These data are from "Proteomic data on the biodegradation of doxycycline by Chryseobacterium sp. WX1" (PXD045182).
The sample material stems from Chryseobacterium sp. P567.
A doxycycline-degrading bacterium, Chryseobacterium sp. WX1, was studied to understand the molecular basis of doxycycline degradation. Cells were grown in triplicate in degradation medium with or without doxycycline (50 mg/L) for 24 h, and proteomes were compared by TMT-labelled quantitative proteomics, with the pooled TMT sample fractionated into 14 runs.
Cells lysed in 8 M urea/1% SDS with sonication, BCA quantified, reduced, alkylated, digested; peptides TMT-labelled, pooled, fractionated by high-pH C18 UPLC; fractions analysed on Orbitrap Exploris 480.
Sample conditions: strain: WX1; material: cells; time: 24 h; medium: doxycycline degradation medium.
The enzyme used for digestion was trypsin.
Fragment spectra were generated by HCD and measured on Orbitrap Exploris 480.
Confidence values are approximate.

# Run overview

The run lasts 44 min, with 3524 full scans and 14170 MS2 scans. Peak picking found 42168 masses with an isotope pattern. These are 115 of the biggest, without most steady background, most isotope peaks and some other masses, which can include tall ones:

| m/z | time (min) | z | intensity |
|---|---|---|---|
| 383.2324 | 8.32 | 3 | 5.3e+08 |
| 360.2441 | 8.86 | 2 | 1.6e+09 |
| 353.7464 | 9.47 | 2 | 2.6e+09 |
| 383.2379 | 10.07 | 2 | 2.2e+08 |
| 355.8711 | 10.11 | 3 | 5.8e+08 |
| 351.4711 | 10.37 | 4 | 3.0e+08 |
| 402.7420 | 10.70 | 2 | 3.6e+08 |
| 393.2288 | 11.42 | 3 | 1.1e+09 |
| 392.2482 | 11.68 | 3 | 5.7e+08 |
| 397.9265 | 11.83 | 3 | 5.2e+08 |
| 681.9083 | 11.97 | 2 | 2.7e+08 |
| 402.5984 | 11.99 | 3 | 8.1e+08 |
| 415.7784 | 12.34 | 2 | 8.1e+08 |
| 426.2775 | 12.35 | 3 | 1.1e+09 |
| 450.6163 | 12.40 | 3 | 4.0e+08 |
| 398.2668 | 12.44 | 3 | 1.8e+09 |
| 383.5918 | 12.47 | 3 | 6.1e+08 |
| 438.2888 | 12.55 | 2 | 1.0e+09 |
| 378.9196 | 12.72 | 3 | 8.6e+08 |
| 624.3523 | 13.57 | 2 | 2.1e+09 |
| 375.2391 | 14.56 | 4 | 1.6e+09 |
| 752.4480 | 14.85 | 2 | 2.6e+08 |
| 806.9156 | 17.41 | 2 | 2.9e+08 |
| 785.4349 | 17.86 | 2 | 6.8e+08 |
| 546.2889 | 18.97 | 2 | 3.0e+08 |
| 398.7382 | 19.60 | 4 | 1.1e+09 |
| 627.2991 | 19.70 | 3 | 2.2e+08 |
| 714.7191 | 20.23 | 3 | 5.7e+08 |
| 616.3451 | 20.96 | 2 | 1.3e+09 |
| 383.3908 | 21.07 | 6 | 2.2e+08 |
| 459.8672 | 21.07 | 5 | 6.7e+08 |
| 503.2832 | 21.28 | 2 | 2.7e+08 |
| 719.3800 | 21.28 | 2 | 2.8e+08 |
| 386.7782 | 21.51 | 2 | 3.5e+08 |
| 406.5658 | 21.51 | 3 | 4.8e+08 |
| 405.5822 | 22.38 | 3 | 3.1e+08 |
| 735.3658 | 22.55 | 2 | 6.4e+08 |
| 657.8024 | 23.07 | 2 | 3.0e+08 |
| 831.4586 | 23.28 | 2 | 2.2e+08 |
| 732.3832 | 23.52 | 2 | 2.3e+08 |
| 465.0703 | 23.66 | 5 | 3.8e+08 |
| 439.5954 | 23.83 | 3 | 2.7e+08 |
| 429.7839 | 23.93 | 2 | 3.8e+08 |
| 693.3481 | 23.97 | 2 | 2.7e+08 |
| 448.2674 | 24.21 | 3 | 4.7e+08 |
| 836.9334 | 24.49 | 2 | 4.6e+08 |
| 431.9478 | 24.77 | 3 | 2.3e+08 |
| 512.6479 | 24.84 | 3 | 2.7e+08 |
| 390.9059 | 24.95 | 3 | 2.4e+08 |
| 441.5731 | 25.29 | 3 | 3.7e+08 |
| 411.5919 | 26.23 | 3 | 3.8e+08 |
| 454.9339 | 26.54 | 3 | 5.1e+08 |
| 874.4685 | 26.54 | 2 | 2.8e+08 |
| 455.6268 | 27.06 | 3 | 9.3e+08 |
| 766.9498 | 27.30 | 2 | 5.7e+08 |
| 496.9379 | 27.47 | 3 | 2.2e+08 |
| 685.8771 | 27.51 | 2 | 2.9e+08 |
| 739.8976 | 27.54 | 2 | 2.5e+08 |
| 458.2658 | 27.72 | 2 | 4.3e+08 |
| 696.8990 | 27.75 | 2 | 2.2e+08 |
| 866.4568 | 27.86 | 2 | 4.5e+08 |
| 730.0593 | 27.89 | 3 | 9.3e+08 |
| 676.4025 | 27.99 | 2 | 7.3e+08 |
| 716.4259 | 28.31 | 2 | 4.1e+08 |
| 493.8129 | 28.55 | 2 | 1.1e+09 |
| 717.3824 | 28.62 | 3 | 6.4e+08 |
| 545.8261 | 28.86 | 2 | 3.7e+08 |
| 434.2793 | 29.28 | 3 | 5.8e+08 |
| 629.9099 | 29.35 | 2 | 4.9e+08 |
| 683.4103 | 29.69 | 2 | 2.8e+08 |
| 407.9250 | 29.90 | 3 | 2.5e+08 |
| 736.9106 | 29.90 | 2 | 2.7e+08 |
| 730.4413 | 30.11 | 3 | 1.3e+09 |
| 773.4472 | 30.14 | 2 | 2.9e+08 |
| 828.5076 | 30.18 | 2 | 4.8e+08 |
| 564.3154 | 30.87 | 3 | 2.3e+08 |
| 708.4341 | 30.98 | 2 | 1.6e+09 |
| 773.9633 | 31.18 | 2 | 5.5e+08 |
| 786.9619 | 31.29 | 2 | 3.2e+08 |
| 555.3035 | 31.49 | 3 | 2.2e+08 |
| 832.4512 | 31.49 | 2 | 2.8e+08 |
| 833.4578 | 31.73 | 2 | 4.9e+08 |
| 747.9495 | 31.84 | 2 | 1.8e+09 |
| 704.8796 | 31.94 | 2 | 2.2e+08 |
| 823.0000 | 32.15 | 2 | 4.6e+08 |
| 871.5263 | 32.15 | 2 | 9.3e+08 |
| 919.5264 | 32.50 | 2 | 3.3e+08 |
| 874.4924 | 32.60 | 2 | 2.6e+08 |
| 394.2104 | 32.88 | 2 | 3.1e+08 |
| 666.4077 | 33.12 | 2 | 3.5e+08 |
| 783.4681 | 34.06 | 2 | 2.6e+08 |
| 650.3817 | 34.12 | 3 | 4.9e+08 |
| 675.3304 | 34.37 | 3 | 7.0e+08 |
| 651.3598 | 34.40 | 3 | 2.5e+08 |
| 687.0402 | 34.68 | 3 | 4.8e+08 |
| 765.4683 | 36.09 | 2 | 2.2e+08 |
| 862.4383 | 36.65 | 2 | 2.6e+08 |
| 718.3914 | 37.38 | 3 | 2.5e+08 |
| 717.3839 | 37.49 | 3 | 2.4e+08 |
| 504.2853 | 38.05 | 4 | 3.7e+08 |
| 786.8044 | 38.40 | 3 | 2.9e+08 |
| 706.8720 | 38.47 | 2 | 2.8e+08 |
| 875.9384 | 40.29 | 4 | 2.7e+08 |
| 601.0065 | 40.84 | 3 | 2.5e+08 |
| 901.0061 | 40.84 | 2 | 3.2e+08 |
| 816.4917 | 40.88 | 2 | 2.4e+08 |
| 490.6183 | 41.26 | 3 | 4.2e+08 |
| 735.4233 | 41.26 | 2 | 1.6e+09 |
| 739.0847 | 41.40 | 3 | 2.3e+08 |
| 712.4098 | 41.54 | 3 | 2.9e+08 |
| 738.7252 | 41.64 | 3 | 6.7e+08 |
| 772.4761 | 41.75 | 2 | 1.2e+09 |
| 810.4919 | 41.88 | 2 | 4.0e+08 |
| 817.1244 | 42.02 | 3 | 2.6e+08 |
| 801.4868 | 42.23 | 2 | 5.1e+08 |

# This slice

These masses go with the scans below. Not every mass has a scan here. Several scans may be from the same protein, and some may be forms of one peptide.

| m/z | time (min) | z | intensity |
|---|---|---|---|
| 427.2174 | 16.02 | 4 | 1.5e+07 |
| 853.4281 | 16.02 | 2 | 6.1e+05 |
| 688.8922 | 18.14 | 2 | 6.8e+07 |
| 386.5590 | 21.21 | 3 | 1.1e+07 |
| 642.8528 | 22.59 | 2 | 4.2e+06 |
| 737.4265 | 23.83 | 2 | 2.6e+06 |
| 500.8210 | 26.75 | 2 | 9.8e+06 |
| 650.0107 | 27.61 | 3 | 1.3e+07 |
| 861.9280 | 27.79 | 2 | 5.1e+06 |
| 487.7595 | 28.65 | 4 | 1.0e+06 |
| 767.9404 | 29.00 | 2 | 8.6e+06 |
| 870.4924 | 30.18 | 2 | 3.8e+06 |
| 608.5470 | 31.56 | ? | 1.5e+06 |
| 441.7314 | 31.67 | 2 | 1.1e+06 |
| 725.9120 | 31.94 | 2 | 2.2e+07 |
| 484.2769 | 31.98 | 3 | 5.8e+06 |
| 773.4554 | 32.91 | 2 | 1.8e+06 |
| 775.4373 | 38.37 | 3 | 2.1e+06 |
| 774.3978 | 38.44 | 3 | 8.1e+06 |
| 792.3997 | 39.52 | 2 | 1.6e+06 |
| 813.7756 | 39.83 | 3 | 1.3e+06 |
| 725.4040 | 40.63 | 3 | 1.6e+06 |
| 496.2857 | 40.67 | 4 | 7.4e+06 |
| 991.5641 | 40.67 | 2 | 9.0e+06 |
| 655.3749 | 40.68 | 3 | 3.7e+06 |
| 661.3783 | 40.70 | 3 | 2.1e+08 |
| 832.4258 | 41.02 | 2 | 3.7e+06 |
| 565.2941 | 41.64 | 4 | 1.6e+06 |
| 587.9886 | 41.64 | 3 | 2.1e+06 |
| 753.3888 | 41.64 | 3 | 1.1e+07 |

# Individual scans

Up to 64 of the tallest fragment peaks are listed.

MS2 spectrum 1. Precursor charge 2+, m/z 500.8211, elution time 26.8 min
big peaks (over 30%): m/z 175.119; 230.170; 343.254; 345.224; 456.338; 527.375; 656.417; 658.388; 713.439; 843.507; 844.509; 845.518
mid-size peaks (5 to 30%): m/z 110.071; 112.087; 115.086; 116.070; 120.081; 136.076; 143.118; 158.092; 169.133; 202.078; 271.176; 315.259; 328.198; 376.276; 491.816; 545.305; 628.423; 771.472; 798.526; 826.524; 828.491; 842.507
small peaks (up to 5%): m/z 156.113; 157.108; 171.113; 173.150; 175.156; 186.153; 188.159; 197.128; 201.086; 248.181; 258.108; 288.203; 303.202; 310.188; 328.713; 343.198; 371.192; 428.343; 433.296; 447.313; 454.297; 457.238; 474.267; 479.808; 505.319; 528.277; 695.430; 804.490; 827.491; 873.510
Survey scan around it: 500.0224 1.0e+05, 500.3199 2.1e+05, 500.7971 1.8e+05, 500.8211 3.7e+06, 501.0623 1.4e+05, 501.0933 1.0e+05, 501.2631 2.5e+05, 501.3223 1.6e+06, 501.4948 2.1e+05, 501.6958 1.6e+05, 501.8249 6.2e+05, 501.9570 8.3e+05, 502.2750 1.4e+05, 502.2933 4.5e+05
Labelled peaks:
* 112.087 = imm. R-NH3
* 143.118 = int. GI-CO
* 157.108 = y1-H2O
* 158.092 = y1-NH3
* 171.113 = int. GI
* 175.119 = y1
* 201.086 = int. AE
* 230.170 = intact tag
* 258.108 = int. AEG
* 271.176 = y2-NH3
* 288.203 = y2
* 315.259 = a1
* 328.198 = y3-NH3
* 343.254 = b1
* 345.224 = y3
* 371.192 = int. IAEG
* 428.343 = a2
* 456.338 = b2
* 457.238 = y4-NH3
* 474.267 = y4
* 491.816 = precursor-H2O++
* 527.375 = b3
* 528.277 = y5-NH3
* 545.305 = y5
* 628.423 = a4
* 656.417 = b4
* 658.388 = y6
* 695.430 = b5-H2O
* 713.439 = b5
* 798.526 = a6
* 826.524 = b6
Ranking:
- (tmt)-LIAEGIR [0.90]
From: Pseudouridine synthase (EU348_10845, A0A411DU56, Chryseobacterium indologenes)

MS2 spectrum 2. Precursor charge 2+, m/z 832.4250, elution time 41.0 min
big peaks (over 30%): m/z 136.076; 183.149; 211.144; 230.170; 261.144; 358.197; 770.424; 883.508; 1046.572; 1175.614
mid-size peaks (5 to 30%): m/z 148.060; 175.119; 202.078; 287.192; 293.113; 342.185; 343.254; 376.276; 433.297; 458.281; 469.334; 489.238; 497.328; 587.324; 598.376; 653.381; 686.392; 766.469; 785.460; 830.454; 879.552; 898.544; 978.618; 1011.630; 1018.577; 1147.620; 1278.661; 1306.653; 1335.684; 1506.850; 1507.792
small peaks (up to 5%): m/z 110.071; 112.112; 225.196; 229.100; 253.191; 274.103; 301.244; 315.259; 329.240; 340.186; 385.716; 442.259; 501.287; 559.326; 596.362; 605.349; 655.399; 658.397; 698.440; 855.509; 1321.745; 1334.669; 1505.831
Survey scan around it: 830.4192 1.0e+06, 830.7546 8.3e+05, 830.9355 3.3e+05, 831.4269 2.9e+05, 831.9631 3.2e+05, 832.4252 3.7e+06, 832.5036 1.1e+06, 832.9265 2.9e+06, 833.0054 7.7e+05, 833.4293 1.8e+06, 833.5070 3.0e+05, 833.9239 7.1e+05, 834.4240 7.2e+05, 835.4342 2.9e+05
Labelled peaks:
* 136.076 = imm. Y
* 148.060 = y1
* 183.149 = int. PI-CO
* 211.144 = int. PI
* 229.100 = int. MP
* 230.170 = intact tag
* 261.144 = y2
* 274.103 = int. TGD
* 287.192 = b1
* 293.113 = int. YE
* 340.186 = y3-H2O
* 342.185 = int. MPL
* 358.197 = y3
* 469.334 = a3
* 489.238 = y4
* 497.328 = b3
* 598.376 = b4
* 655.399 = b5
* 770.424 = b6
* 855.509 = a7
* 883.508 = b7
* 1018.577 = a8
* 1046.572 = b8
* 1147.620 = a9
* 1175.614 = b9
* 1278.661 = a10
* 1306.653 = b10
Ranking:
- (tmt)-GPITGDLYEMPLE [0.99]
From: ATP synthase subunit alpha (atpA, A0A411DI82, Chryseobacterium indologenes)

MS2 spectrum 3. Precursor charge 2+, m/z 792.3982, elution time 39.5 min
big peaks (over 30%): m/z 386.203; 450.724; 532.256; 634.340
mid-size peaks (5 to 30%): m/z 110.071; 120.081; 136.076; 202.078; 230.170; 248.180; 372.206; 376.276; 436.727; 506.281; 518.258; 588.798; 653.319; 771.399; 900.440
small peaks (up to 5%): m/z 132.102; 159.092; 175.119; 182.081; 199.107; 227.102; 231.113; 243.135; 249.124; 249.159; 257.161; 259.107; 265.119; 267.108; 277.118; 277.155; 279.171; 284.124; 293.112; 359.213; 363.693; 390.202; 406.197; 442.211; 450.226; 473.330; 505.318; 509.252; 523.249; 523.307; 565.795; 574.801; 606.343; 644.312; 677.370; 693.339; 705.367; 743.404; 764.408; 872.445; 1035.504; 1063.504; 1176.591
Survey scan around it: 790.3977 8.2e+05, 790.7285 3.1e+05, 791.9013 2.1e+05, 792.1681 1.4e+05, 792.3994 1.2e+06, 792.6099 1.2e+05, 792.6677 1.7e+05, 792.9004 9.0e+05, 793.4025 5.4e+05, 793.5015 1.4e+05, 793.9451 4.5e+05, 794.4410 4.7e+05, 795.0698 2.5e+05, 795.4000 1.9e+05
Labelled peaks:
* 110.071 = imm. H
* 120.081 = imm. F
* 132.102 = y1
* 136.076 = imm. Y
* 230.170 = intact tag
* 243.135 = int. IE
* 249.124 = int. EF-CO
* 249.159 = int. YI-CO
* 259.107 = int. EF-H2O
* 265.119 = int. EY-CO
* 267.108 = int. HE
* 277.118 = int. EF
* 277.155 = int. YI
* 279.171 = y2
* 293.112 = int. EY
* 359.213 = b1
* 390.202 = y3-H2O
* 406.197 = int. EYI
* 442.211 = b5-NH3++
* 450.724 = b5++
* 506.281 = b2
* 523.249 = b6-H2O++
* 532.256 = b6++
* 588.798 = b7++
* 606.343 = a3
* 634.340 = b3
* 644.312 = b8-H2O++
* 653.319 = b8++
* 743.404 = a4
* 771.399 = b4
* 872.445 = a5
* 900.440 = b5
* 1035.504 = a6
* 1063.504 = b6
* 1176.591 = b7
Ranking:
- (tmt)-EFQHEYIEFL [0.99]
From: ATP synthase subunit alpha (atpA, A0A411DI82, Chryseobacterium indologenes)

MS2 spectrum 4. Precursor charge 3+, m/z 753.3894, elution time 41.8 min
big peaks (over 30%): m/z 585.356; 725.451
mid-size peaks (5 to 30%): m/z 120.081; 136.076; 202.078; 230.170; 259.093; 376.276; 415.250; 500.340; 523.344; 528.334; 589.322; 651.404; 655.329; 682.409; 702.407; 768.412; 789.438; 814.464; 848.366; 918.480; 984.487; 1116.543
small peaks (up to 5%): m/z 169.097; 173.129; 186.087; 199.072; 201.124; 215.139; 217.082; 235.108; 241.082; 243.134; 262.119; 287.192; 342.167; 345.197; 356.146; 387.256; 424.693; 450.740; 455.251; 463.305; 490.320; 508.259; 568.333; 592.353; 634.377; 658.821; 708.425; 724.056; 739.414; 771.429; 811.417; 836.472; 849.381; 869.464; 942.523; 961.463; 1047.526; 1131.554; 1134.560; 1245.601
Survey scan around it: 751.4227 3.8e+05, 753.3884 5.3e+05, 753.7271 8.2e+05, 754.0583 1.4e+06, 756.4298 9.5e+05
Labelled peaks:
* 120.081 = imm. F
* 136.076 = imm. Y
* 230.170 = intact tag
* 345.197 = b1
* 376.276 = y1
* 508.259 = b2
* 523.344 = y2
* 634.377 = y3-NH3
* 651.404 = y3
* 655.329 = b3
* 768.412 = b4
* 814.464 = y4
* 869.464 = b5
* 942.523 = y5
* 984.487 = b6
* 1131.554 = b7
* 1245.601 = b8
Ranking:
- (tmt)-DYFLTDFNAQYQFK(tmt) [0.99]
From: TonB-dependent receptor (EU348_13120, A0A411DNY0, Chryseobacterium indologenes)

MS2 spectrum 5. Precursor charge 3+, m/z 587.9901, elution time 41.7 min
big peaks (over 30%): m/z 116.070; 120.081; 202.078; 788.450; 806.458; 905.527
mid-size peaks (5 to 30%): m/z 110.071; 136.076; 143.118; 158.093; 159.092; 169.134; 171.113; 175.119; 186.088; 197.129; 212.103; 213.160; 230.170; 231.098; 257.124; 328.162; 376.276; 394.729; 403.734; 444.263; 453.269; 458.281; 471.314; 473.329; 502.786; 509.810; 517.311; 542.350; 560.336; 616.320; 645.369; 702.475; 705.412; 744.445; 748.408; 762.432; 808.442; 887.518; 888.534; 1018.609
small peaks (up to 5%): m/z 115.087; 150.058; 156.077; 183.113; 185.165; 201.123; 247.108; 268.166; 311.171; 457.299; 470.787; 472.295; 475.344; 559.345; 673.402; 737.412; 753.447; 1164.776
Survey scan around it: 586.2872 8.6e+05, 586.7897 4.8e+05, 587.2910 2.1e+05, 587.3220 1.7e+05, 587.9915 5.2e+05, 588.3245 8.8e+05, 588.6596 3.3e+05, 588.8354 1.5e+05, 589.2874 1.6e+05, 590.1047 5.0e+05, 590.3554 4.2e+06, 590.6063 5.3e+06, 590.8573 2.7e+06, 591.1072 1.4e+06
Labelled peaks:
* 116.070 = y1
* 136.076 = imm. Y
* 230.170 = intact tag
* 231.098 = y2
* 257.124 = int. AAN
* 328.162 = int. AANA
* 471.314 = b3
* 542.350 = b4
* 705.412 = b5
* 788.450 = b6-H2O
* 806.458 = b6
* 887.518 = b7-H2O
* 905.527 = b7
* 1018.609 = b8
Ranking:
- (tmt)-GALAYTVIVAANASDP [0.99]
From: ATP synthase subunit alpha (atpA, A0A411DI82, Chryseobacterium indologenes)

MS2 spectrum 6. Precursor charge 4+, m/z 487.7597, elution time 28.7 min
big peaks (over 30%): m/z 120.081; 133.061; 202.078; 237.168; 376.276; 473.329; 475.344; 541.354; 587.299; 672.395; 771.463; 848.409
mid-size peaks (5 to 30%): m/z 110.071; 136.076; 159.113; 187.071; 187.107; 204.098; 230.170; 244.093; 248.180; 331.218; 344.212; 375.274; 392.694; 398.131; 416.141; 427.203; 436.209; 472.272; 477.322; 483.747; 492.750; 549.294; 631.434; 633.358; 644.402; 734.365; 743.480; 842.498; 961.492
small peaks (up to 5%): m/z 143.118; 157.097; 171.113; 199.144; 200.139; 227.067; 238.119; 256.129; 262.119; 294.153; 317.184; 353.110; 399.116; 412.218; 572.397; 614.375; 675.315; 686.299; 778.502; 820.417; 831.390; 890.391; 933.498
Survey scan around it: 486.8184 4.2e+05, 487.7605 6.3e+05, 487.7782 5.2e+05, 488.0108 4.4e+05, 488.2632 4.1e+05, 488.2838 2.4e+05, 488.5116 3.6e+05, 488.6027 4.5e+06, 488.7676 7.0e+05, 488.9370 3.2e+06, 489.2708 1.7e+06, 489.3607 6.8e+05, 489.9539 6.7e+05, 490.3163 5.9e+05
Labelled peaks:
* 120.081 = imm. F
* 230.170 = intact tag
* 237.168 = y2++
* 244.093 = int. QD
* 262.119 = int. FN
* 344.212 = b1
* 376.276 = y1
* 416.141 = int. QN(deam)GD
* 472.272 = b2
* 473.329 = y2
* 572.397 = y3
* 587.299 = b3
* 734.365 = b4
* 820.417 = a5
* 831.390 = b5-NH3
* 848.409 = b5
* 933.498 = a6
* 961.492 = b6
Ranking:
- (tmt)-NQDFNIQN(deam)GDVPK(tmt) [0.85]
From: TonB-dependent receptor (EU348_13120, A0A411DNY0, Chryseobacterium indologenes)

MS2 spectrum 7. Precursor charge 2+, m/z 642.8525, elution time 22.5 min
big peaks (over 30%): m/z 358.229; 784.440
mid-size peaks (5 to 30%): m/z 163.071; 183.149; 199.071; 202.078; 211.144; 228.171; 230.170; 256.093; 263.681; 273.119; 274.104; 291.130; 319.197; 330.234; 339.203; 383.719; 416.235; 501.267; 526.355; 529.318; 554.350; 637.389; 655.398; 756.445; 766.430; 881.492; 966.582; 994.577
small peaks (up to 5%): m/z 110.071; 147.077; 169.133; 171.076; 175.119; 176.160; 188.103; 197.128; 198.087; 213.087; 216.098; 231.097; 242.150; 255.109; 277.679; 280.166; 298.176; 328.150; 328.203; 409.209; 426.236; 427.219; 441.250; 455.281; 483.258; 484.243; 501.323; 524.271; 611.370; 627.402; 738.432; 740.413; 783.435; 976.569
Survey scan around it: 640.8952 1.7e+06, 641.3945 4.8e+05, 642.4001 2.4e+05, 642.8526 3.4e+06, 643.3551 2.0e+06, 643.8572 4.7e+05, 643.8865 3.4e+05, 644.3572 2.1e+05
Labelled peaks:
* 163.071 = y2
* 169.133 = int. PV-CO
* 183.149 = int. PL-CO
* 188.103 = int. QS-CO
* 197.128 = int. PV
* 198.087 = int. QS-H2O
* 211.144 = int. PL
* 213.087 = int. TE-H2O
* 216.098 = int. QS
* 230.170 = intact tag
* 231.097 = int. TE
* 242.150 = int. LQ
* 273.119 = y3-H2O
* 274.104 = y3-NH3
* 280.166 = int. PVT-H2O
* 291.130 = y3
* 298.176 = int. PVT
* 328.150 = int. TEP
* 330.234 = a1
* 339.203 = int. PLQ
* 358.229 = b1
* 426.236 = int. PLQS
* 427.219 = int. PVTE
* 455.281 = b2
* 483.258 = y5-H2O
* 484.243 = y5-NH3
* 501.267 = y5
* 524.271 = int. PVTEP
* 526.355 = a3
* 554.350 = b3
* 627.402 = a4
* 637.389 = b4-H2O
* 655.398 = b4
* 756.445 = a5
* 766.430 = b5-H2O
* 784.440 = b5
* 881.492 = b6
* 966.582 = a7
* 976.569 = b7-H2O
* 994.577 = b7
Ranking:
- (tmt)-QPVTEPLQSG [0.99]
From: ATP synthase subunit alpha (atpA, A0A411DI82, Chryseobacterium indologenes)

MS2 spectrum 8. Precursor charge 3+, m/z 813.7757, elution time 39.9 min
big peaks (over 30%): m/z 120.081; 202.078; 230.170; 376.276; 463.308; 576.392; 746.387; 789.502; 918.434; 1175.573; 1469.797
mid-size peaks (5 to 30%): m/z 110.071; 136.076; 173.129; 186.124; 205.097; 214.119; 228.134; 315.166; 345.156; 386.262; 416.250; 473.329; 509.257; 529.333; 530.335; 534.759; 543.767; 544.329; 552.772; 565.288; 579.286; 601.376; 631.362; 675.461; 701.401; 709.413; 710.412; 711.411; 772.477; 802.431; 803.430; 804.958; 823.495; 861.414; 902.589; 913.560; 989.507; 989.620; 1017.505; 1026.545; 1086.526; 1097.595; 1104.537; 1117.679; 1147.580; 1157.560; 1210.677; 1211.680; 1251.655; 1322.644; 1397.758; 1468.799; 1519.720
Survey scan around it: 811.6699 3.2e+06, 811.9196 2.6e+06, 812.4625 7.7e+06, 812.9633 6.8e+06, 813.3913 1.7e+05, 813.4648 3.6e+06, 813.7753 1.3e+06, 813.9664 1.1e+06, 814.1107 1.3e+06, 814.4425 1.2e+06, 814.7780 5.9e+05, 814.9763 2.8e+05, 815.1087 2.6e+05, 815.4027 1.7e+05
Labelled peaks:
* 120.081 = imm. F
* 186.124 = int. NV-CO
* 205.097 = int. FG
* 214.119 = int. NV
* 228.134 = int. IN
* 230.170 = intact tag
* 315.166 = int. SIN
* 376.276 = y1
* 386.262 = b2
* 463.308 = y2
* 544.329 = b4
* 576.392 = y3
* 631.362 = b5
* 675.461 = y4
* 746.387 = b6
* 772.477 = y5-NH3
* 789.502 = y5
* 861.414 = b7
* 902.589 = y6
* 918.434 = b8
* 989.507 = a9
* 989.620 = y7
* 1017.505 = b9
* 1086.526 = b10-H2O
* 1104.537 = b10
* 1117.679 = y9
* 1147.580 = a11
* 1157.560 = b11-H2O
* 1175.573 = b11
* 1322.644 = b12
* 1519.720 = b15-H2O
Ranking:
- (tmt)-GVGTSN(deam)N(deam)GVSAFGASINVLSK(tmt) [0.70]
- (tmt)-GVGTSN(deam)N(deam)GVSAFGASINVISK(tmt) [0.30]
Leucine and isoleucine cannot be told apart here.
From: TonB-dependent receptor (EU348_13120, A0A411DNY0, Chryseobacterium indologenes)

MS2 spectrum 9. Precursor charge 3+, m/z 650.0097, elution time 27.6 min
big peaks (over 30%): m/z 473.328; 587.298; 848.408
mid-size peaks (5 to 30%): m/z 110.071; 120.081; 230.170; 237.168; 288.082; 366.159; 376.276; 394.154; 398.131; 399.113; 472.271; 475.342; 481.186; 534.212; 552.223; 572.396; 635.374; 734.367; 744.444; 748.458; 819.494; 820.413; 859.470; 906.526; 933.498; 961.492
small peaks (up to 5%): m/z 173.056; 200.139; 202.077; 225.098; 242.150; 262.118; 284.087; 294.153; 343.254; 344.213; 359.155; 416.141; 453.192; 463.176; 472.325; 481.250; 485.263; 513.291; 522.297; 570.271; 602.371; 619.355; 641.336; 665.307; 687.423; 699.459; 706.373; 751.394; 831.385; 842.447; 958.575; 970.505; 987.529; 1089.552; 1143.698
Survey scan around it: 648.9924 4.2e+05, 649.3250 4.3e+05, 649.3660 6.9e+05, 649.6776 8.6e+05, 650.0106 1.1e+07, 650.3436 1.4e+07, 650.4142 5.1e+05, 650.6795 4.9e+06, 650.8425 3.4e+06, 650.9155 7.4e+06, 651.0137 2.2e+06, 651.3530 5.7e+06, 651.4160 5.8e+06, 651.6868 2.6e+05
Same neutral mass as scan 6, at another charge. Recurring here: scan 6's b3, b4, b5, b6, y1, y2, y2++ and y3.
Labelled peaks:
* 120.081 = imm. F
* 173.056 = int. N(deam)G
* 230.170 = intact tag
* 237.168 = y2++
* 242.150 = int. IQ
* 262.118 = int. FN
* 288.082 = int. N(deam)GD
* 344.213 = b1
* 376.276 = y1
* 416.141 = int. QN(deam)GD
* 472.271 = b2
* 473.328 = y2
* 485.263 = y7-H2O++
* 570.271 = b3-NH3
* 572.396 = y3
* 587.298 = b3
* 687.423 = y4
* 706.373 = a4
* 734.367 = b4
* 744.444 = y5
* 820.413 = a5
* 831.385 = b5-NH3
* 842.447 = y6-NH3
* 848.408 = b5
* 859.470 = y6
* 933.498 = a6
* 961.492 = b6
* 970.505 = y7-NH3
* 987.529 = y7
* 1089.552 = b7
Ranking:
- (tmt)-NQDFNIQN(deam)GDVPK(tmt) [0.99]
From: TonB-dependent receptor (EU348_13120, A0A411DNY0, Chryseobacterium indologenes)

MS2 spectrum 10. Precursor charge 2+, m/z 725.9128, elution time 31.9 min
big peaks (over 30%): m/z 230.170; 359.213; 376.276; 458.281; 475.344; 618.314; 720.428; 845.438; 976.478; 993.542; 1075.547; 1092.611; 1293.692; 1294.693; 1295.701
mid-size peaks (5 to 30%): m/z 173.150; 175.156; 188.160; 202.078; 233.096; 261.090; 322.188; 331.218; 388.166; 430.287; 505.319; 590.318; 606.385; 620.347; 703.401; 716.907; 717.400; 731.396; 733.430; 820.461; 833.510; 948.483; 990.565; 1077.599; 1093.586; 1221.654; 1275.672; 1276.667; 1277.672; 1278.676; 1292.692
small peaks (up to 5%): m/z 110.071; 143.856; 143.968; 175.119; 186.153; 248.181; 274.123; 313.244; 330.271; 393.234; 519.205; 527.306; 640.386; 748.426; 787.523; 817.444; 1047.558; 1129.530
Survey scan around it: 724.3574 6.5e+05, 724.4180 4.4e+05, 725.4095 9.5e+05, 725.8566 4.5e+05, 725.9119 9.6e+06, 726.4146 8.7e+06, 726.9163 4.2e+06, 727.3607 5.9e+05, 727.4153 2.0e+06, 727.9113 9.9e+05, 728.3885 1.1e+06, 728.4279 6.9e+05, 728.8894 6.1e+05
Labelled peaks:
* 230.170 = intact tag
* 274.123 = int. C(cam)L
* 331.218 = a1
* 359.213 = b1
* 376.276 = y1
* 388.166 = int. C(cam)LN
* 430.287 = a2
* 458.281 = b2
* 475.344 = y2
* 519.205 = int. C(cam)LNM
* 590.318 = a3
* 606.385 = y3
* 618.314 = b3
* 703.401 = y4-NH3
* 716.907 = precursor-H2O++
* 717.400 = precursor-NH3++
* 720.428 = y4
* 731.396 = b4
* 817.444 = a5
* 833.510 = y5
* 845.438 = b5
* 948.483 = a6
* 976.478 = b6
* 993.542 = y6
* 1047.558 = a7
* 1075.547 = b7
* 1092.611 = y7
Ranking:
- (tmt)-EVC(cam)LNMVK(tmt) [0.99]
From: Aspartate ammonia-lyase (aspA, A0A411DQZ0, Chryseobacterium indologenes)

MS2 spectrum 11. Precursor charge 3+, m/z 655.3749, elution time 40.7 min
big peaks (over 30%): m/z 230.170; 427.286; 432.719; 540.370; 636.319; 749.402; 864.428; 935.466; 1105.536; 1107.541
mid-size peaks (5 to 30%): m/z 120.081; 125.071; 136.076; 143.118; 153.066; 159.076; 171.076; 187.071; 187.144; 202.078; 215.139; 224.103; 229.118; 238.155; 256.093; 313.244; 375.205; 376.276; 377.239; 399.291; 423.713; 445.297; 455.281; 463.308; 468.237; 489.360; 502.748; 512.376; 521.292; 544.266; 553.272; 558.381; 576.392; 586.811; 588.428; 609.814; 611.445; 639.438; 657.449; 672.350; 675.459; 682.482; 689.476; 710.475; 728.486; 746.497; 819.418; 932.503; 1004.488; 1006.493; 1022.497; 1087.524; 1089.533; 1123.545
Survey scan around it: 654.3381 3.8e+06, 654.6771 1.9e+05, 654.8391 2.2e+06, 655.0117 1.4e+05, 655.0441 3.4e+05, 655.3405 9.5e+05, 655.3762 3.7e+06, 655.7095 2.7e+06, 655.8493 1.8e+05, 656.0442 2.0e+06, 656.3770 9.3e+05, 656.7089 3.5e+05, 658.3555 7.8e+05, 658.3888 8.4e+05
Labelled peaks: none made
Ranking: none found

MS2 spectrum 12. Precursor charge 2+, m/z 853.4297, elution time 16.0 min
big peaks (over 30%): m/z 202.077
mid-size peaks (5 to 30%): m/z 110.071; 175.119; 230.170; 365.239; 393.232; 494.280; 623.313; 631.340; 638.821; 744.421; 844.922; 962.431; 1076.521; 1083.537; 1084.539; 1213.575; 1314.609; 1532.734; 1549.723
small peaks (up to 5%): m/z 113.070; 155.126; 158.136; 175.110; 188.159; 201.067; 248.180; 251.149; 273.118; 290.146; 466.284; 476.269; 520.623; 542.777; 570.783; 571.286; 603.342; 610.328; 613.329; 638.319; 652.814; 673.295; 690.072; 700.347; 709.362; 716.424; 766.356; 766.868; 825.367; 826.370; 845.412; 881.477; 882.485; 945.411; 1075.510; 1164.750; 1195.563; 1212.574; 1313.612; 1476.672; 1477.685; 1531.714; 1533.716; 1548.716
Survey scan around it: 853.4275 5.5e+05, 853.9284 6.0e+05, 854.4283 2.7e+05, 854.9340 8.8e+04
Labelled peaks:
* 110.071 = imm. H
* 175.119 = y1
* 230.170 = intact tag
* 251.149 = int. HI
* 273.118 = y2-NH3
* 290.146 = y2
* 365.239 = a1
* 393.232 = b1
* 466.284 = a2
* 476.269 = b2-H2O
* 494.280 = b2
* 570.783 = b8++
* 603.342 = a3
* 613.329 = b3-H2O
* 623.313 = y5
* 631.340 = b3
* 716.424 = a4
* 744.421 = b4
* 825.367 = y7
* 844.922 = precursor-NH3++
* 881.477 = b5
* 882.485 = b5 13C
* 945.411 = y8-NH3
* 962.431 = y8
* 1075.510 = y9
* 1083.537 = b7
* 1084.539 = b7 13C
* 1195.563 = y10-NH3
* 1212.574 = y10
* 1313.612 = y11
* 1531.714 = b11
Ranking:
- (tmt)-YTHIHSDGYIDR [0.99]
From: TonB-dependent receptor (EU348_13120, A0A411DNY0, Chryseobacterium indologenes)

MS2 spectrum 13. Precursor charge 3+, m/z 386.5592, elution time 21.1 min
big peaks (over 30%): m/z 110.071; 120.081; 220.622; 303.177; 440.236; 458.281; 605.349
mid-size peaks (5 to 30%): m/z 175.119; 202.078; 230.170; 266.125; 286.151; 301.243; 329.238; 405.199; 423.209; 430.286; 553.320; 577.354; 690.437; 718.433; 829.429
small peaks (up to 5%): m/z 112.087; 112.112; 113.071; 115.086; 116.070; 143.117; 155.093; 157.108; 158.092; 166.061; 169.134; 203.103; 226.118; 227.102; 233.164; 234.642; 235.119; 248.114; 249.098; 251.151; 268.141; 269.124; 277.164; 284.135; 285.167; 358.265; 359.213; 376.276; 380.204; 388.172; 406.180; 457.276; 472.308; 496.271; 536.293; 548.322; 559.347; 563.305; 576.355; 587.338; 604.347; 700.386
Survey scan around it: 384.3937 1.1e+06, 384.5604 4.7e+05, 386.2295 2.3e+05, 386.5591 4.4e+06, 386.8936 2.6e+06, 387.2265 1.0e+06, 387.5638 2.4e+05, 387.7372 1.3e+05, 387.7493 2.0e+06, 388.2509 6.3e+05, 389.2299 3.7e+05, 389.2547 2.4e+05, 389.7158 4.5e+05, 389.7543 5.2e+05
Labelled peaks:
* 110.071 = imm. H
* 112.087 = imm. R-NH3
* 120.081 = imm. F
* 157.108 = y1-H2O
* 158.092 = y1-NH3
* 175.119 = y1
* 220.622 = y3++
* 230.170 = intact tag
* 251.151 = int. IH
* 266.125 = int. HQ
* 277.164 = y4++
* 285.167 = y2-H2O
* 286.151 = y2-NH3
* 301.243 = a1
* 303.177 = y2
* 329.238 = b1
* 423.209 = y3-NH3
* 430.286 = a2
* 440.236 = y3
* 458.281 = b2
* 536.293 = y4-NH3
* 553.320 = y4
* 577.354 = a3
* 587.338 = b3-H2O
* 605.349 = b3
* 690.437 = a4
* 700.386 = y5
* 718.433 = b4
* 829.429 = y6
Ranking:
- (tmt)-VEFIHQR [0.99]
From: Uncharacterized protein (EG352_19485, A0A4U8VU62, Chryseobacterium indologenes)

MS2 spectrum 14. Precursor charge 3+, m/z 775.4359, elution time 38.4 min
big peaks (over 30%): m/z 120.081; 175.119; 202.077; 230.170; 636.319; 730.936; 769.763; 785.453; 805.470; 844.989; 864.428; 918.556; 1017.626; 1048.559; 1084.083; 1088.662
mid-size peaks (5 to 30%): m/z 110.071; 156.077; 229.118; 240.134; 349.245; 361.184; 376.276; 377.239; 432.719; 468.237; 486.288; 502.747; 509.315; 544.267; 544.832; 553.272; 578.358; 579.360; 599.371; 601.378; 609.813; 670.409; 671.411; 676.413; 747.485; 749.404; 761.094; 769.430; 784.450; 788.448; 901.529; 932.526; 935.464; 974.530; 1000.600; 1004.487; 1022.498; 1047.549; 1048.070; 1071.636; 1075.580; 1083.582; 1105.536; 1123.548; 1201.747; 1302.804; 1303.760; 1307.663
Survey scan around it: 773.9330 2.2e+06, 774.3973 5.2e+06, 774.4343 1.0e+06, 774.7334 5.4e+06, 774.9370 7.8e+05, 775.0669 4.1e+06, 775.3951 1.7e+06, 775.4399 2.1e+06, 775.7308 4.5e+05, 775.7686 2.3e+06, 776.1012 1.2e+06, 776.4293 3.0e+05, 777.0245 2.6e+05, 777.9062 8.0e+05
Labelled peaks:
* 120.081 = imm. F
* 175.119 = y1
* 229.118 = int. DL
* 230.170 = intact tag
* 349.245 = a1
* 361.184 = y3
* 377.239 = b1
* 509.315 = y7++
* 544.832 = y8++
* 601.378 = y9++
* 636.319 = b4
* 730.936 = y12++
* 749.404 = b5
* 769.430 = precursor-H2O+++
* 769.763 = precursor-NH3+++
* 788.448 = y13++
* 805.470 = y5
* 844.989 = y14++
* 864.428 = b6
* 901.529 = y6-NH3
* 918.556 = y6
* 935.464 = b7
* 974.530 = y17++
* 1000.600 = y7-NH3
* 1004.487 = b8-H2O
* 1017.626 = y7
* 1022.498 = b8
* 1071.636 = y8-NH3
* 1075.580 = b17++
* 1088.662 = y8
* 1105.536 = b9-H2O
* 1123.548 = b9
* 1201.747 = y9
* 1302.804 = y10
* 1307.663 = b11
Ranking:
- (tmt)-FGSDLDASTLAVISK(tmt)GER [0.99]
From: ATP synthase subunit alpha (atpA, A0A411DI82, Chryseobacterium indologenes)

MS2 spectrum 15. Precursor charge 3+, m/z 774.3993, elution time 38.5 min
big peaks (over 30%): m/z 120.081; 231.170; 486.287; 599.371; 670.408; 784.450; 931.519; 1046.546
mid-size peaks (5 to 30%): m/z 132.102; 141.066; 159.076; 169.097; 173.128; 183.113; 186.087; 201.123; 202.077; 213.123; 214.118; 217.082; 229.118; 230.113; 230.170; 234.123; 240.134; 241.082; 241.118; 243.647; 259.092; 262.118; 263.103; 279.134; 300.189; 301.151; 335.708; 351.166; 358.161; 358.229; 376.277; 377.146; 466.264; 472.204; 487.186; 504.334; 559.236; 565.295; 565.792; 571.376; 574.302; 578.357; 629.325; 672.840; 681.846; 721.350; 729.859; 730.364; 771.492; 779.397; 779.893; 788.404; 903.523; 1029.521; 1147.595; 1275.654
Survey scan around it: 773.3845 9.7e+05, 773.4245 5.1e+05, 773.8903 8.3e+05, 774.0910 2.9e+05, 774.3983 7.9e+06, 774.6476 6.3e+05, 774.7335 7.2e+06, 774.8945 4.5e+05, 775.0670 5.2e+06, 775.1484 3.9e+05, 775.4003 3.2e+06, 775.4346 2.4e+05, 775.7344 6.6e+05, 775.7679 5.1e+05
Labelled peaks:
* 120.081 = imm. F
* 132.102 = y1
* 141.066 = int. GT-H2O
* 159.076 = int. GT
* 173.128 = int. TV-CO
* 183.113 = int. TV-H2O
* 186.087 = int. AN
* 201.123 = int. TV
* 214.118 = int. NV
* 217.082 = int. DT
* 229.118 = int. VE
* 230.113 = int. TQ
* 230.170 = intact tag
* 231.170 = y2
* 234.123 = int. NF-CO
* 241.082 = int. EE-H2O
* 259.092 = int. EE
* 262.118 = int. NF
* 263.103 = int. FD
* 301.151 = int. SNV
* 358.161 = int. VEE
* 358.229 = b1
* 377.146 = int. NFD
* 472.204 = int. NVEE
* 486.287 = b2
* 571.376 = a3
* 599.371 = b3
* 670.408 = b4
* 784.450 = b5
* 903.523 = a6
* 931.519 = b6
* 1029.521 = b7-NH3
* 1046.546 = b7
* 1147.595 = b8
* 1275.654 = b9
Ranking:
- (tmt)-QQLANFDTQSNVEEVGTVL [0.99]
From: ATP synthase subunit alpha (atpA, A0A411DI82, Chryseobacterium indologenes)

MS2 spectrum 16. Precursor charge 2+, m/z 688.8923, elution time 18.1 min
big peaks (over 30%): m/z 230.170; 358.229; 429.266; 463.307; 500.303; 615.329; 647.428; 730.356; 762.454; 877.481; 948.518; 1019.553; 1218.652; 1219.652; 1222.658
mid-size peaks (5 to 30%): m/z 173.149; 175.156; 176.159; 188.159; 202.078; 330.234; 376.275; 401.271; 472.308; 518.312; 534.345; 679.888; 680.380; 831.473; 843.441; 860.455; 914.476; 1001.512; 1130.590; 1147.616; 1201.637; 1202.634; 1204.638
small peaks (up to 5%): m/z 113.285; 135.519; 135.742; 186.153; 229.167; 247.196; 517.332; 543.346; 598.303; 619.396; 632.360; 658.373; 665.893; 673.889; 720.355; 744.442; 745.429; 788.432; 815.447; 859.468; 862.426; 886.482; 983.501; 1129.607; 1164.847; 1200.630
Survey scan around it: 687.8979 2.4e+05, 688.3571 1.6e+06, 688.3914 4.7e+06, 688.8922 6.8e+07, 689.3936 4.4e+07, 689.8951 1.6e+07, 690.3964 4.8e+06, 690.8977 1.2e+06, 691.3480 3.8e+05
Labelled peaks:
* 230.170 = intact tag
* 330.234 = a1
* 358.229 = b1
* 376.275 = y1
* 401.271 = a2
* 429.266 = b2
* 463.307 = y2
* 472.308 = a3
* 500.303 = b3
* 534.345 = y3
* 598.303 = b4-NH3
* 615.329 = b4
* 647.428 = y4
* 679.888 = precursor-H2O++
* 680.380 = precursor-NH3++
* 730.356 = b5
* 744.442 = y5-H2O
* 745.429 = y5-NH3
* 762.454 = y5
* 815.447 = a6
* 843.441 = b6
* 859.468 = y6-H2O
* 860.455 = y6-NH3
* 877.481 = y6
* 886.482 = a7
* 914.476 = b7
* 948.518 = y7
* 983.501 = b8-H2O
* 1001.512 = b8
* 1019.553 = y8
Ranking:
- (tmt)-QAAN(deam)DLASK(tmt) [0.99]
From: ATP synthase subunit alpha (atpA, A0A411DI82, Chryseobacterium indologenes)

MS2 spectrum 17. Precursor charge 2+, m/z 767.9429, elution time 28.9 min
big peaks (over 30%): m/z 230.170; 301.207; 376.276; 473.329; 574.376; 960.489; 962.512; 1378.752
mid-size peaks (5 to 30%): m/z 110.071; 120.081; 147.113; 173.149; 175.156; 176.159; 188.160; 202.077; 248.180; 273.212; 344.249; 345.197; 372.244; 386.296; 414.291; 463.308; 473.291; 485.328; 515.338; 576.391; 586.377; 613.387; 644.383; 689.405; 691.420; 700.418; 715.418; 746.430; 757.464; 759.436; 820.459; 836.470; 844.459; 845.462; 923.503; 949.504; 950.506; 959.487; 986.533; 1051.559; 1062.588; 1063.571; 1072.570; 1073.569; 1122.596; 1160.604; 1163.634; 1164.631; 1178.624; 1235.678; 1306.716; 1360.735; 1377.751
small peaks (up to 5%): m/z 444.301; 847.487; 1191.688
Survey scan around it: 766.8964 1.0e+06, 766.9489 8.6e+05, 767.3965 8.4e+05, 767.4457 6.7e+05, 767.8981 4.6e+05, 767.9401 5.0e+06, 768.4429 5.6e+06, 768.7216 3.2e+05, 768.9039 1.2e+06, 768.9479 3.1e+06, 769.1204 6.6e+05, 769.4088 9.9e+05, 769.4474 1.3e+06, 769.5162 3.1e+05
Labelled peaks:
* 230.170 = intact tag
* 273.212 = a1
* 301.207 = b1
* 344.249 = a2
* 372.244 = b2
* 376.276 = y1
* 463.308 = y2
* 473.291 = b3
* 576.391 = y3
* 586.377 = b4
* 691.420 = y4
* 715.418 = b5
* 820.459 = y5
* 844.459 = b6
* 845.462 = b6 13C
* 949.504 = y6
* 950.506 = y6 13C
* 959.487 = b7
* 960.489 = b7 13C
* 1062.588 = y7
* 1072.570 = b8
* 1163.634 = y8
Ranking:
- (tmt)-AATLEEDISK(tmt) [0.99]
From: Aspartate ammonia-lyase (aspA, A0A411DQZ0, Chryseobacterium indologenes)

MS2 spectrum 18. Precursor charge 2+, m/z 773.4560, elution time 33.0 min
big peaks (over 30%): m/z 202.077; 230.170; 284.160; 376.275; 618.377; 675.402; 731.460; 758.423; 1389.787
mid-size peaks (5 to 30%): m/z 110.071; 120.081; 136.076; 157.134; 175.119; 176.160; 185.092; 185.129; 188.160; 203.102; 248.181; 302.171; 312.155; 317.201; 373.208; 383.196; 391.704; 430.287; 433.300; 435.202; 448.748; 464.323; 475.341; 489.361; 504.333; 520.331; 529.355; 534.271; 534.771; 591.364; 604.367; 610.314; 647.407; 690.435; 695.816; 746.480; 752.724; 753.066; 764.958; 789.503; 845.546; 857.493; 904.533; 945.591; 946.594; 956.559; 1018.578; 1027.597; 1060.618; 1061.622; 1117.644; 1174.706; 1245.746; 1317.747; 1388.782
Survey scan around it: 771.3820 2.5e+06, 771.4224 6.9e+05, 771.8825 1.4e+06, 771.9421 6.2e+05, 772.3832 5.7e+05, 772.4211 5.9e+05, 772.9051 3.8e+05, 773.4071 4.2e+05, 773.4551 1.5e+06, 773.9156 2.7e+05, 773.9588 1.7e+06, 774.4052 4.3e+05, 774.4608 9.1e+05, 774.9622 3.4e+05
Labelled peaks:
* 185.092 = b2-H2O
* 203.102 = b2
* 230.170 = intact tag
* 284.160 = b3-H2O
* 302.171 = b3
* 373.208 = b4
* 376.275 = y1
* 504.333 = y2
* 618.377 = y3
* 731.460 = y4
* 945.591 = y6
* 946.594 = y6 13C
* 1060.618 = y7
Ranking:
- TTVAIDTIINQK(tmt) [0.99]
From: ATP synthase subunit alpha (atpA, A0A411DI82, Chryseobacterium indologenes)

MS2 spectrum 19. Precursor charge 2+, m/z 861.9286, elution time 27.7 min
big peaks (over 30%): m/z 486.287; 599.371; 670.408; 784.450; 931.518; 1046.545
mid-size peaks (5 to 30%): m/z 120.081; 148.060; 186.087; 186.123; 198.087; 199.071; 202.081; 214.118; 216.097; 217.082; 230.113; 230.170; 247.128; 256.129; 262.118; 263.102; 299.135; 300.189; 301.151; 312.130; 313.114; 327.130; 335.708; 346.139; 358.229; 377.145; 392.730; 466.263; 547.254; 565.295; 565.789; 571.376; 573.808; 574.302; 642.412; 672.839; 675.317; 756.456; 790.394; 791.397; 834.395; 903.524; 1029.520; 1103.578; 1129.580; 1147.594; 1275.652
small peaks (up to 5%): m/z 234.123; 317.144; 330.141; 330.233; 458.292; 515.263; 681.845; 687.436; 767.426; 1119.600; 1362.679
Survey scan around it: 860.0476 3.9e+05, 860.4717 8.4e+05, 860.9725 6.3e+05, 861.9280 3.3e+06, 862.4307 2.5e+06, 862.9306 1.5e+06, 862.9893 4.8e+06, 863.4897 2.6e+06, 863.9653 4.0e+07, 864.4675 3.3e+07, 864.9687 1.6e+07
Against scan 15, this peptide measures about 598.33 Da lighter. Recurring here: that scan's b2, b3, b4, b5, b6, b7, b8 and b9.
Labelled peaks:
* 120.081 = imm. F
* 148.060 = y1
* 186.087 = int. AN
* 186.123 = int. NV-CO
* 198.087 = int. QS-H2O
* 199.071 = int. DT-H2O
* 202.081 = int. SN
* 214.118 = int. NV
* 216.097 = int. QS
* 217.082 = int. DT
* 230.113 = int. TQ
* 230.170 = intact tag
* 234.123 = int. NF-CO
* 247.128 = y2
* 262.118 = int. NF
* 263.102 = int. FD
* 299.135 = int. TQS-H2O
* 301.151 = int. SNV
* 312.130 = int. QSN-H2O
* 317.144 = int. TQS
* 330.141 = int. QSN
* 330.233 = a1
* 358.229 = b1
* 377.145 = int. NFD
* 458.292 = a2
* 486.287 = b2
* 571.376 = a3
* 599.371 = b3
* 642.412 = a4
* 670.408 = b4
* 756.456 = a5
* 767.426 = b5-NH3
* 784.450 = b5
* 903.524 = a6
* 931.518 = b6
* 1029.520 = b7-NH3
* 1046.545 = b7
* 1119.600 = a8
* 1129.580 = b8-H2O
* 1147.594 = b8
* 1275.652 = b9
* 1362.679 = b10
Ranking:
- (tmt)-QQLANFDTQSNVE [0.99]
From: ATP synthase subunit alpha (atpA, A0A411DI82, Chryseobacterium indologenes)

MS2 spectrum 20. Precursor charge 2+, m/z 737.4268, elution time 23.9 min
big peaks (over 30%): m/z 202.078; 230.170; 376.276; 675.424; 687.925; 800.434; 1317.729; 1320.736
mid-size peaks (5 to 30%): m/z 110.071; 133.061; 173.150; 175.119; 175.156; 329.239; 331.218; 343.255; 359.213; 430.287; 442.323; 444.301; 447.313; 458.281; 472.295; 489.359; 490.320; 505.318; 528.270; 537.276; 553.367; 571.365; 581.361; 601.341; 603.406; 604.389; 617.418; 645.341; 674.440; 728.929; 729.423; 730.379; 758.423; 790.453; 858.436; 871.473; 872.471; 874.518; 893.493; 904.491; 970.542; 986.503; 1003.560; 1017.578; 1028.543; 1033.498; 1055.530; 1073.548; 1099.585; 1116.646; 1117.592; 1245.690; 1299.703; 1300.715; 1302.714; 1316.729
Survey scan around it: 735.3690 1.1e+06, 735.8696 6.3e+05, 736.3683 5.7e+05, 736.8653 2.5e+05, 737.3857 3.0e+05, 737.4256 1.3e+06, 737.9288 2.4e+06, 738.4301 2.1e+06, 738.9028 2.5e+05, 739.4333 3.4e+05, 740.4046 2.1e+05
Labelled peaks:
* 110.071 = imm. H
* 230.170 = intact tag
* 343.255 = b1
* 376.276 = y1
* 430.287 = y2-NH3
* 444.301 = b2
* 447.313 = y2
* 553.367 = a3
* 581.361 = b3
* 893.493 = y6
Ranking:
- (tmt)-LTHPSFDAK(tmt) [0.90]
From: Pseudouridine synthase (EU348_10845, A0A411DU56, Chryseobacterium indologenes)

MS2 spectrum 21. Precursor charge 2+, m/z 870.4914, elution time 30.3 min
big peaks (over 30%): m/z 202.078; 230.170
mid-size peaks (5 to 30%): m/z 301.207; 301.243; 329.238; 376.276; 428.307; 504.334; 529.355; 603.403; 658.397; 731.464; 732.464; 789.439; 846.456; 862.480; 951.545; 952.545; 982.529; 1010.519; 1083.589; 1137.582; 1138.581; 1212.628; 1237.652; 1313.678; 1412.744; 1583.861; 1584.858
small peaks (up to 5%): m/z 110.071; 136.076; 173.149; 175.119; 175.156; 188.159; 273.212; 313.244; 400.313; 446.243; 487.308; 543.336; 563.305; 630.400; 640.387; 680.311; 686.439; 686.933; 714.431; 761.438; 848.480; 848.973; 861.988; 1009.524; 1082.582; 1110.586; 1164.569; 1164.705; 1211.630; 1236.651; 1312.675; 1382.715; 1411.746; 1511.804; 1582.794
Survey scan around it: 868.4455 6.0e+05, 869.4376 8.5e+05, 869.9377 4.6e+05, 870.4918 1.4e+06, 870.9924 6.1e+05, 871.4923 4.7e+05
Labelled peaks:
* 136.076 = imm. Y
* 230.170 = intact tag
* 301.243 = a1
* 329.238 = b1
* 376.276 = y1
* 400.313 = a2
* 428.307 = b2
* 487.308 = y2-NH3
* 504.334 = y2
* 529.355 = b3
* 603.403 = y3
* 630.400 = a4
* 640.387 = b4-H2O
* 658.397 = b4
* 714.431 = y4-NH3
* 731.464 = y4
* 761.438 = a5
* 789.439 = b5
* 846.456 = b6
* 951.545 = y6
* 1009.524 = b7
* 1010.519 = b7 13C
* 1082.582 = y7
* 1137.582 = b8
* 1211.630 = y8
* 1236.651 = b9
* 1312.675 = y9
* 1411.746 = y10
Ranking:
- (tmt)-VVTEMGYQVQK(tmt) [0.99]
From: Pseudouridine synthase (EU348_10845, A0A411DU56, Chryseobacterium indologenes)

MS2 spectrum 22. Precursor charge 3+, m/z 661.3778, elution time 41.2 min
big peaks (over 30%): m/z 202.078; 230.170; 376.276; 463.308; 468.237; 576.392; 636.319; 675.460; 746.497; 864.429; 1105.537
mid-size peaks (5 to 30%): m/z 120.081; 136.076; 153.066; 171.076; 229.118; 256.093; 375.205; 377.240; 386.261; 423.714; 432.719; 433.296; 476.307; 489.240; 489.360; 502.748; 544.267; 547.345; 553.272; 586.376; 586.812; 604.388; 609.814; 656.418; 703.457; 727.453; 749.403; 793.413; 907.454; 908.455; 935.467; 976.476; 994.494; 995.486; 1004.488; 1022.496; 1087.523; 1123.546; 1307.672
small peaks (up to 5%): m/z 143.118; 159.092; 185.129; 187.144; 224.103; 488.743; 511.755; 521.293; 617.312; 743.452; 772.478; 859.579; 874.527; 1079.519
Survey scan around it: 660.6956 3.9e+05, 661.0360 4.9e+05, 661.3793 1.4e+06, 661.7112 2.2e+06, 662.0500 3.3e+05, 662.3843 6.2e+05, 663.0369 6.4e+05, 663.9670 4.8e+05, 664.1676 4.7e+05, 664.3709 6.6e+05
Relative to scan 14, the neutral mass is about 342.17 Da lighter. Shared peaks include that scan's b1, b4, b5, b6, b7, b8, b9 and b11. Moved by the same mass: scan 14's y5 to 463.308 (y2 here), y6 to 576.392 (y3 here), y7 to 675.460 (y4 here), y8 to 746.497 (y5 here), y9 to 859.579 (y6 here).
Labelled peaks:
* 120.081 = imm. F
* 185.129 = int. LA
* 229.118 = int. DL
* 230.170 = intact tag
* 376.276 = y1
* 377.240 = b1
* 463.308 = y2
* 521.293 = b3
* 576.392 = y3
* 636.319 = b4
* 675.460 = y4
* 746.497 = y5
* 749.403 = b5
* 859.579 = y6
* 864.429 = b6
* 935.467 = b7
* 1004.488 = b8-H2O
* 1022.496 = b8
* 1105.537 = b9-H2O
* 1123.546 = b9
* 1307.672 = b11
Ranking:
- (tmt)-FGSDLDASTLAVISK(tmt) [0.99]
From: ATP synthase subunit alpha (atpA, A0A411DI82, Chryseobacterium indologenes)

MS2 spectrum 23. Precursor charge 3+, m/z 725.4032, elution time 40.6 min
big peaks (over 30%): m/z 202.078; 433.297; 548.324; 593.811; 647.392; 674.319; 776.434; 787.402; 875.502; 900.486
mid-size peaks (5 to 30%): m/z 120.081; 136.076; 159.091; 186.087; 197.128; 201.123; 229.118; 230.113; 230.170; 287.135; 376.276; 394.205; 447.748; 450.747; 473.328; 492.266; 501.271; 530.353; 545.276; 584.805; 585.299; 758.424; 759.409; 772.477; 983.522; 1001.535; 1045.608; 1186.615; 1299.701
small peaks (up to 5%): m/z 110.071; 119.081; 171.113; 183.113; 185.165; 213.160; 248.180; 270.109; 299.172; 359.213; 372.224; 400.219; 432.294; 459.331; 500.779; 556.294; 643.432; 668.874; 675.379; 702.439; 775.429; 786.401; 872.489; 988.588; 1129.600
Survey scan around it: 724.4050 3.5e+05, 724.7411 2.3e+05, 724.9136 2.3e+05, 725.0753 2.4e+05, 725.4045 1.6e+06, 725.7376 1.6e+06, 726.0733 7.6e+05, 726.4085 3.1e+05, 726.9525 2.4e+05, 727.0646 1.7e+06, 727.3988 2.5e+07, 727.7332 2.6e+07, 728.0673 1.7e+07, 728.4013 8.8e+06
Labelled peaks:
* 171.113 = int. GL
* 185.165 = int. LV-CO
* 186.087 = int. QG
* 201.123 = int. VE-CO
* 213.160 = int. LV
* 229.118 = int. VE
* 230.113 = int. TQ
* 230.170 = intact tag
* 287.135 = int. TQG
* 299.172 = int. QGL
* 359.213 = b1
* 376.276 = y1
* 400.219 = int. ITQG
* 433.297 = y2
* 545.276 = b3
* 548.324 = y3
* 647.392 = y4
* 674.319 = b4
* 758.424 = y5-H2O
* 759.409 = y5-NH3
* 776.434 = y5
* 787.402 = b5
* 872.489 = a6
* 875.502 = y6
* 900.486 = b6
* 983.522 = b7-H2O
* 988.588 = y7
* 1001.535 = b7
* 1045.608 = y8
* 1129.600 = b8
* 1186.615 = b9
* 1299.701 = b10
Ranking:
- (tmt)-EADELITQGLVEVN(deam)GK(tmt) [0.99]
From: Pseudouridine synthase (EU348_10845, A0A411DU56, Chryseobacterium indologenes)

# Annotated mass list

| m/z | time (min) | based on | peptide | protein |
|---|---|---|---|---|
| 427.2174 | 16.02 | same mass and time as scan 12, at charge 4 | (tmt)-YTHIHSDGYIDR | TonB-dependent receptor (A0A411DNY0) |
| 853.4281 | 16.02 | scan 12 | (tmt)-YTHIHSDGYIDR | TonB-dependent receptor (A0A411DNY0) |
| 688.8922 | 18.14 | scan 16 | (tmt)-QAAN(deam)DLASK(tmt) | atpA |
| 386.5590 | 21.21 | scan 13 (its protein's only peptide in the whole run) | (tmt)-VEFIHQR | Uncharacterized protein (A0A4U8VU62) (rests on one peptide) |
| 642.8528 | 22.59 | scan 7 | (tmt)-QPVTEPLQSG | atpA |
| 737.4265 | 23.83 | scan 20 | (tmt)-LTHPSFDAK(tmt) | Pseudouridine synthase (A0A411DU56) |
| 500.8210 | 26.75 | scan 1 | (tmt)-LIAEGIR | Pseudouridine synthase (A0A411DU56) |
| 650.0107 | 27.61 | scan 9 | (tmt)-NQDFNIQN(deam)GDVPK(tmt) | TonB-dependent receptor (A0A411DNY0) |
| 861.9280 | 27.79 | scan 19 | (tmt)-QQLANFDTQSNVE | atpA |
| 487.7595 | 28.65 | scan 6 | (tmt)-NQDFNIQN(deam)GDVPK(tmt) | TonB-dependent receptor (A0A411DNY0) |
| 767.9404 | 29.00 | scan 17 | (tmt)-AATLEEDISK(tmt) | aspA |
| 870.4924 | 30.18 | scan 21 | (tmt)-VVTEMGYQVQK(tmt) | Pseudouridine synthase (A0A411DU56) |
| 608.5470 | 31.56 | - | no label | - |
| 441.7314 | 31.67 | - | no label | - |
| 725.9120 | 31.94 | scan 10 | (tmt)-EVC(cam)LNMVK(tmt) | aspA |
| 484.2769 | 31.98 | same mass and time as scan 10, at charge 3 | (tmt)-EVC(cam)LNMVK(tmt) | aspA |
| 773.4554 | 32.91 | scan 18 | TTVAIDTIINQK(tmt) | atpA |
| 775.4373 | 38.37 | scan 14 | (tmt)-FGSDLDASTLAVISK(tmt)GER | atpA |
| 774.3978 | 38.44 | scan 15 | (tmt)-QQLANFDTQSNVEEVGTVL | atpA |
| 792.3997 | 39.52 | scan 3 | (tmt)-EFQHEYIEFL | atpA |
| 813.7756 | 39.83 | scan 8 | (tmt)-GVGTSN(deam)N(deam)GVSAFGASINVLSK(tmt) (I or L uncertain) | TonB-dependent receptor (A0A411DNY0) |
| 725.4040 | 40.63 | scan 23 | (tmt)-EADELITQGLVEVN(deam)GK(tmt) | Pseudouridine synthase (A0A411DU56) |
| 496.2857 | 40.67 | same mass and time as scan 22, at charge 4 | (tmt)-FGSDLDASTLAVISK(tmt) | atpA |
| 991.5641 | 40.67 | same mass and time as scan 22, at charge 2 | (tmt)-FGSDLDASTLAVISK(tmt) | atpA |
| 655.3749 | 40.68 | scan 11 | no label | - |
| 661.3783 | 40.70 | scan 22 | (tmt)-FGSDLDASTLAVISK(tmt) | atpA |
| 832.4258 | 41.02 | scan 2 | (tmt)-GPITGDLYEMPLE | atpA |
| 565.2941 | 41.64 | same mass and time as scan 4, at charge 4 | (tmt)-DYFLTDFNAQYQFK(tmt) | TonB-dependent receptor (A0A411DNY0) |
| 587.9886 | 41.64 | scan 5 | (tmt)-GALAYTVIVAANASDP | atpA |
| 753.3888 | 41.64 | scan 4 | (tmt)-DYFLTDFNAQYQFK(tmt) | TonB-dependent receptor (A0A411DNY0) |

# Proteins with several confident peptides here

- Scans 1, 20, 21 and 23: 4 peptides of Pseudouridine synthase (EU348_10845, A0A411DU56, Chryseobacterium indologenes). These scans cover residues 88-114, 192-200 and 218-224 of its 304 residues.
- Scans 2, 3, 5, 7, 14, 15, 16, 18, 19 and 22: 10 peptides of ATP synthase subunit alpha (atpA, A0A411DI82, Chryseobacterium indologenes). These scans cover residues 15-33, 120-132, 142-151, 178-189, 223-238, 423-440, 480-489 and 515-523 of its 525 residues.
- Scans 4, 6, 8, 9 and 12: 4 peptides of TonB-dependent receptor (EU348_13120, A0A411DNY0, Chryseobacterium indologenes). These scans cover residues 133-153, 195-206, 577-589 and 642-655 of its 705 residues.
- Scans 10 and 17: 2 peptides of Aspartate ammonia-lyase (aspA, A0A411DQZ0, Chryseobacterium indologenes). These scans cover residues 206-215 and 397-404 of its 466 residues.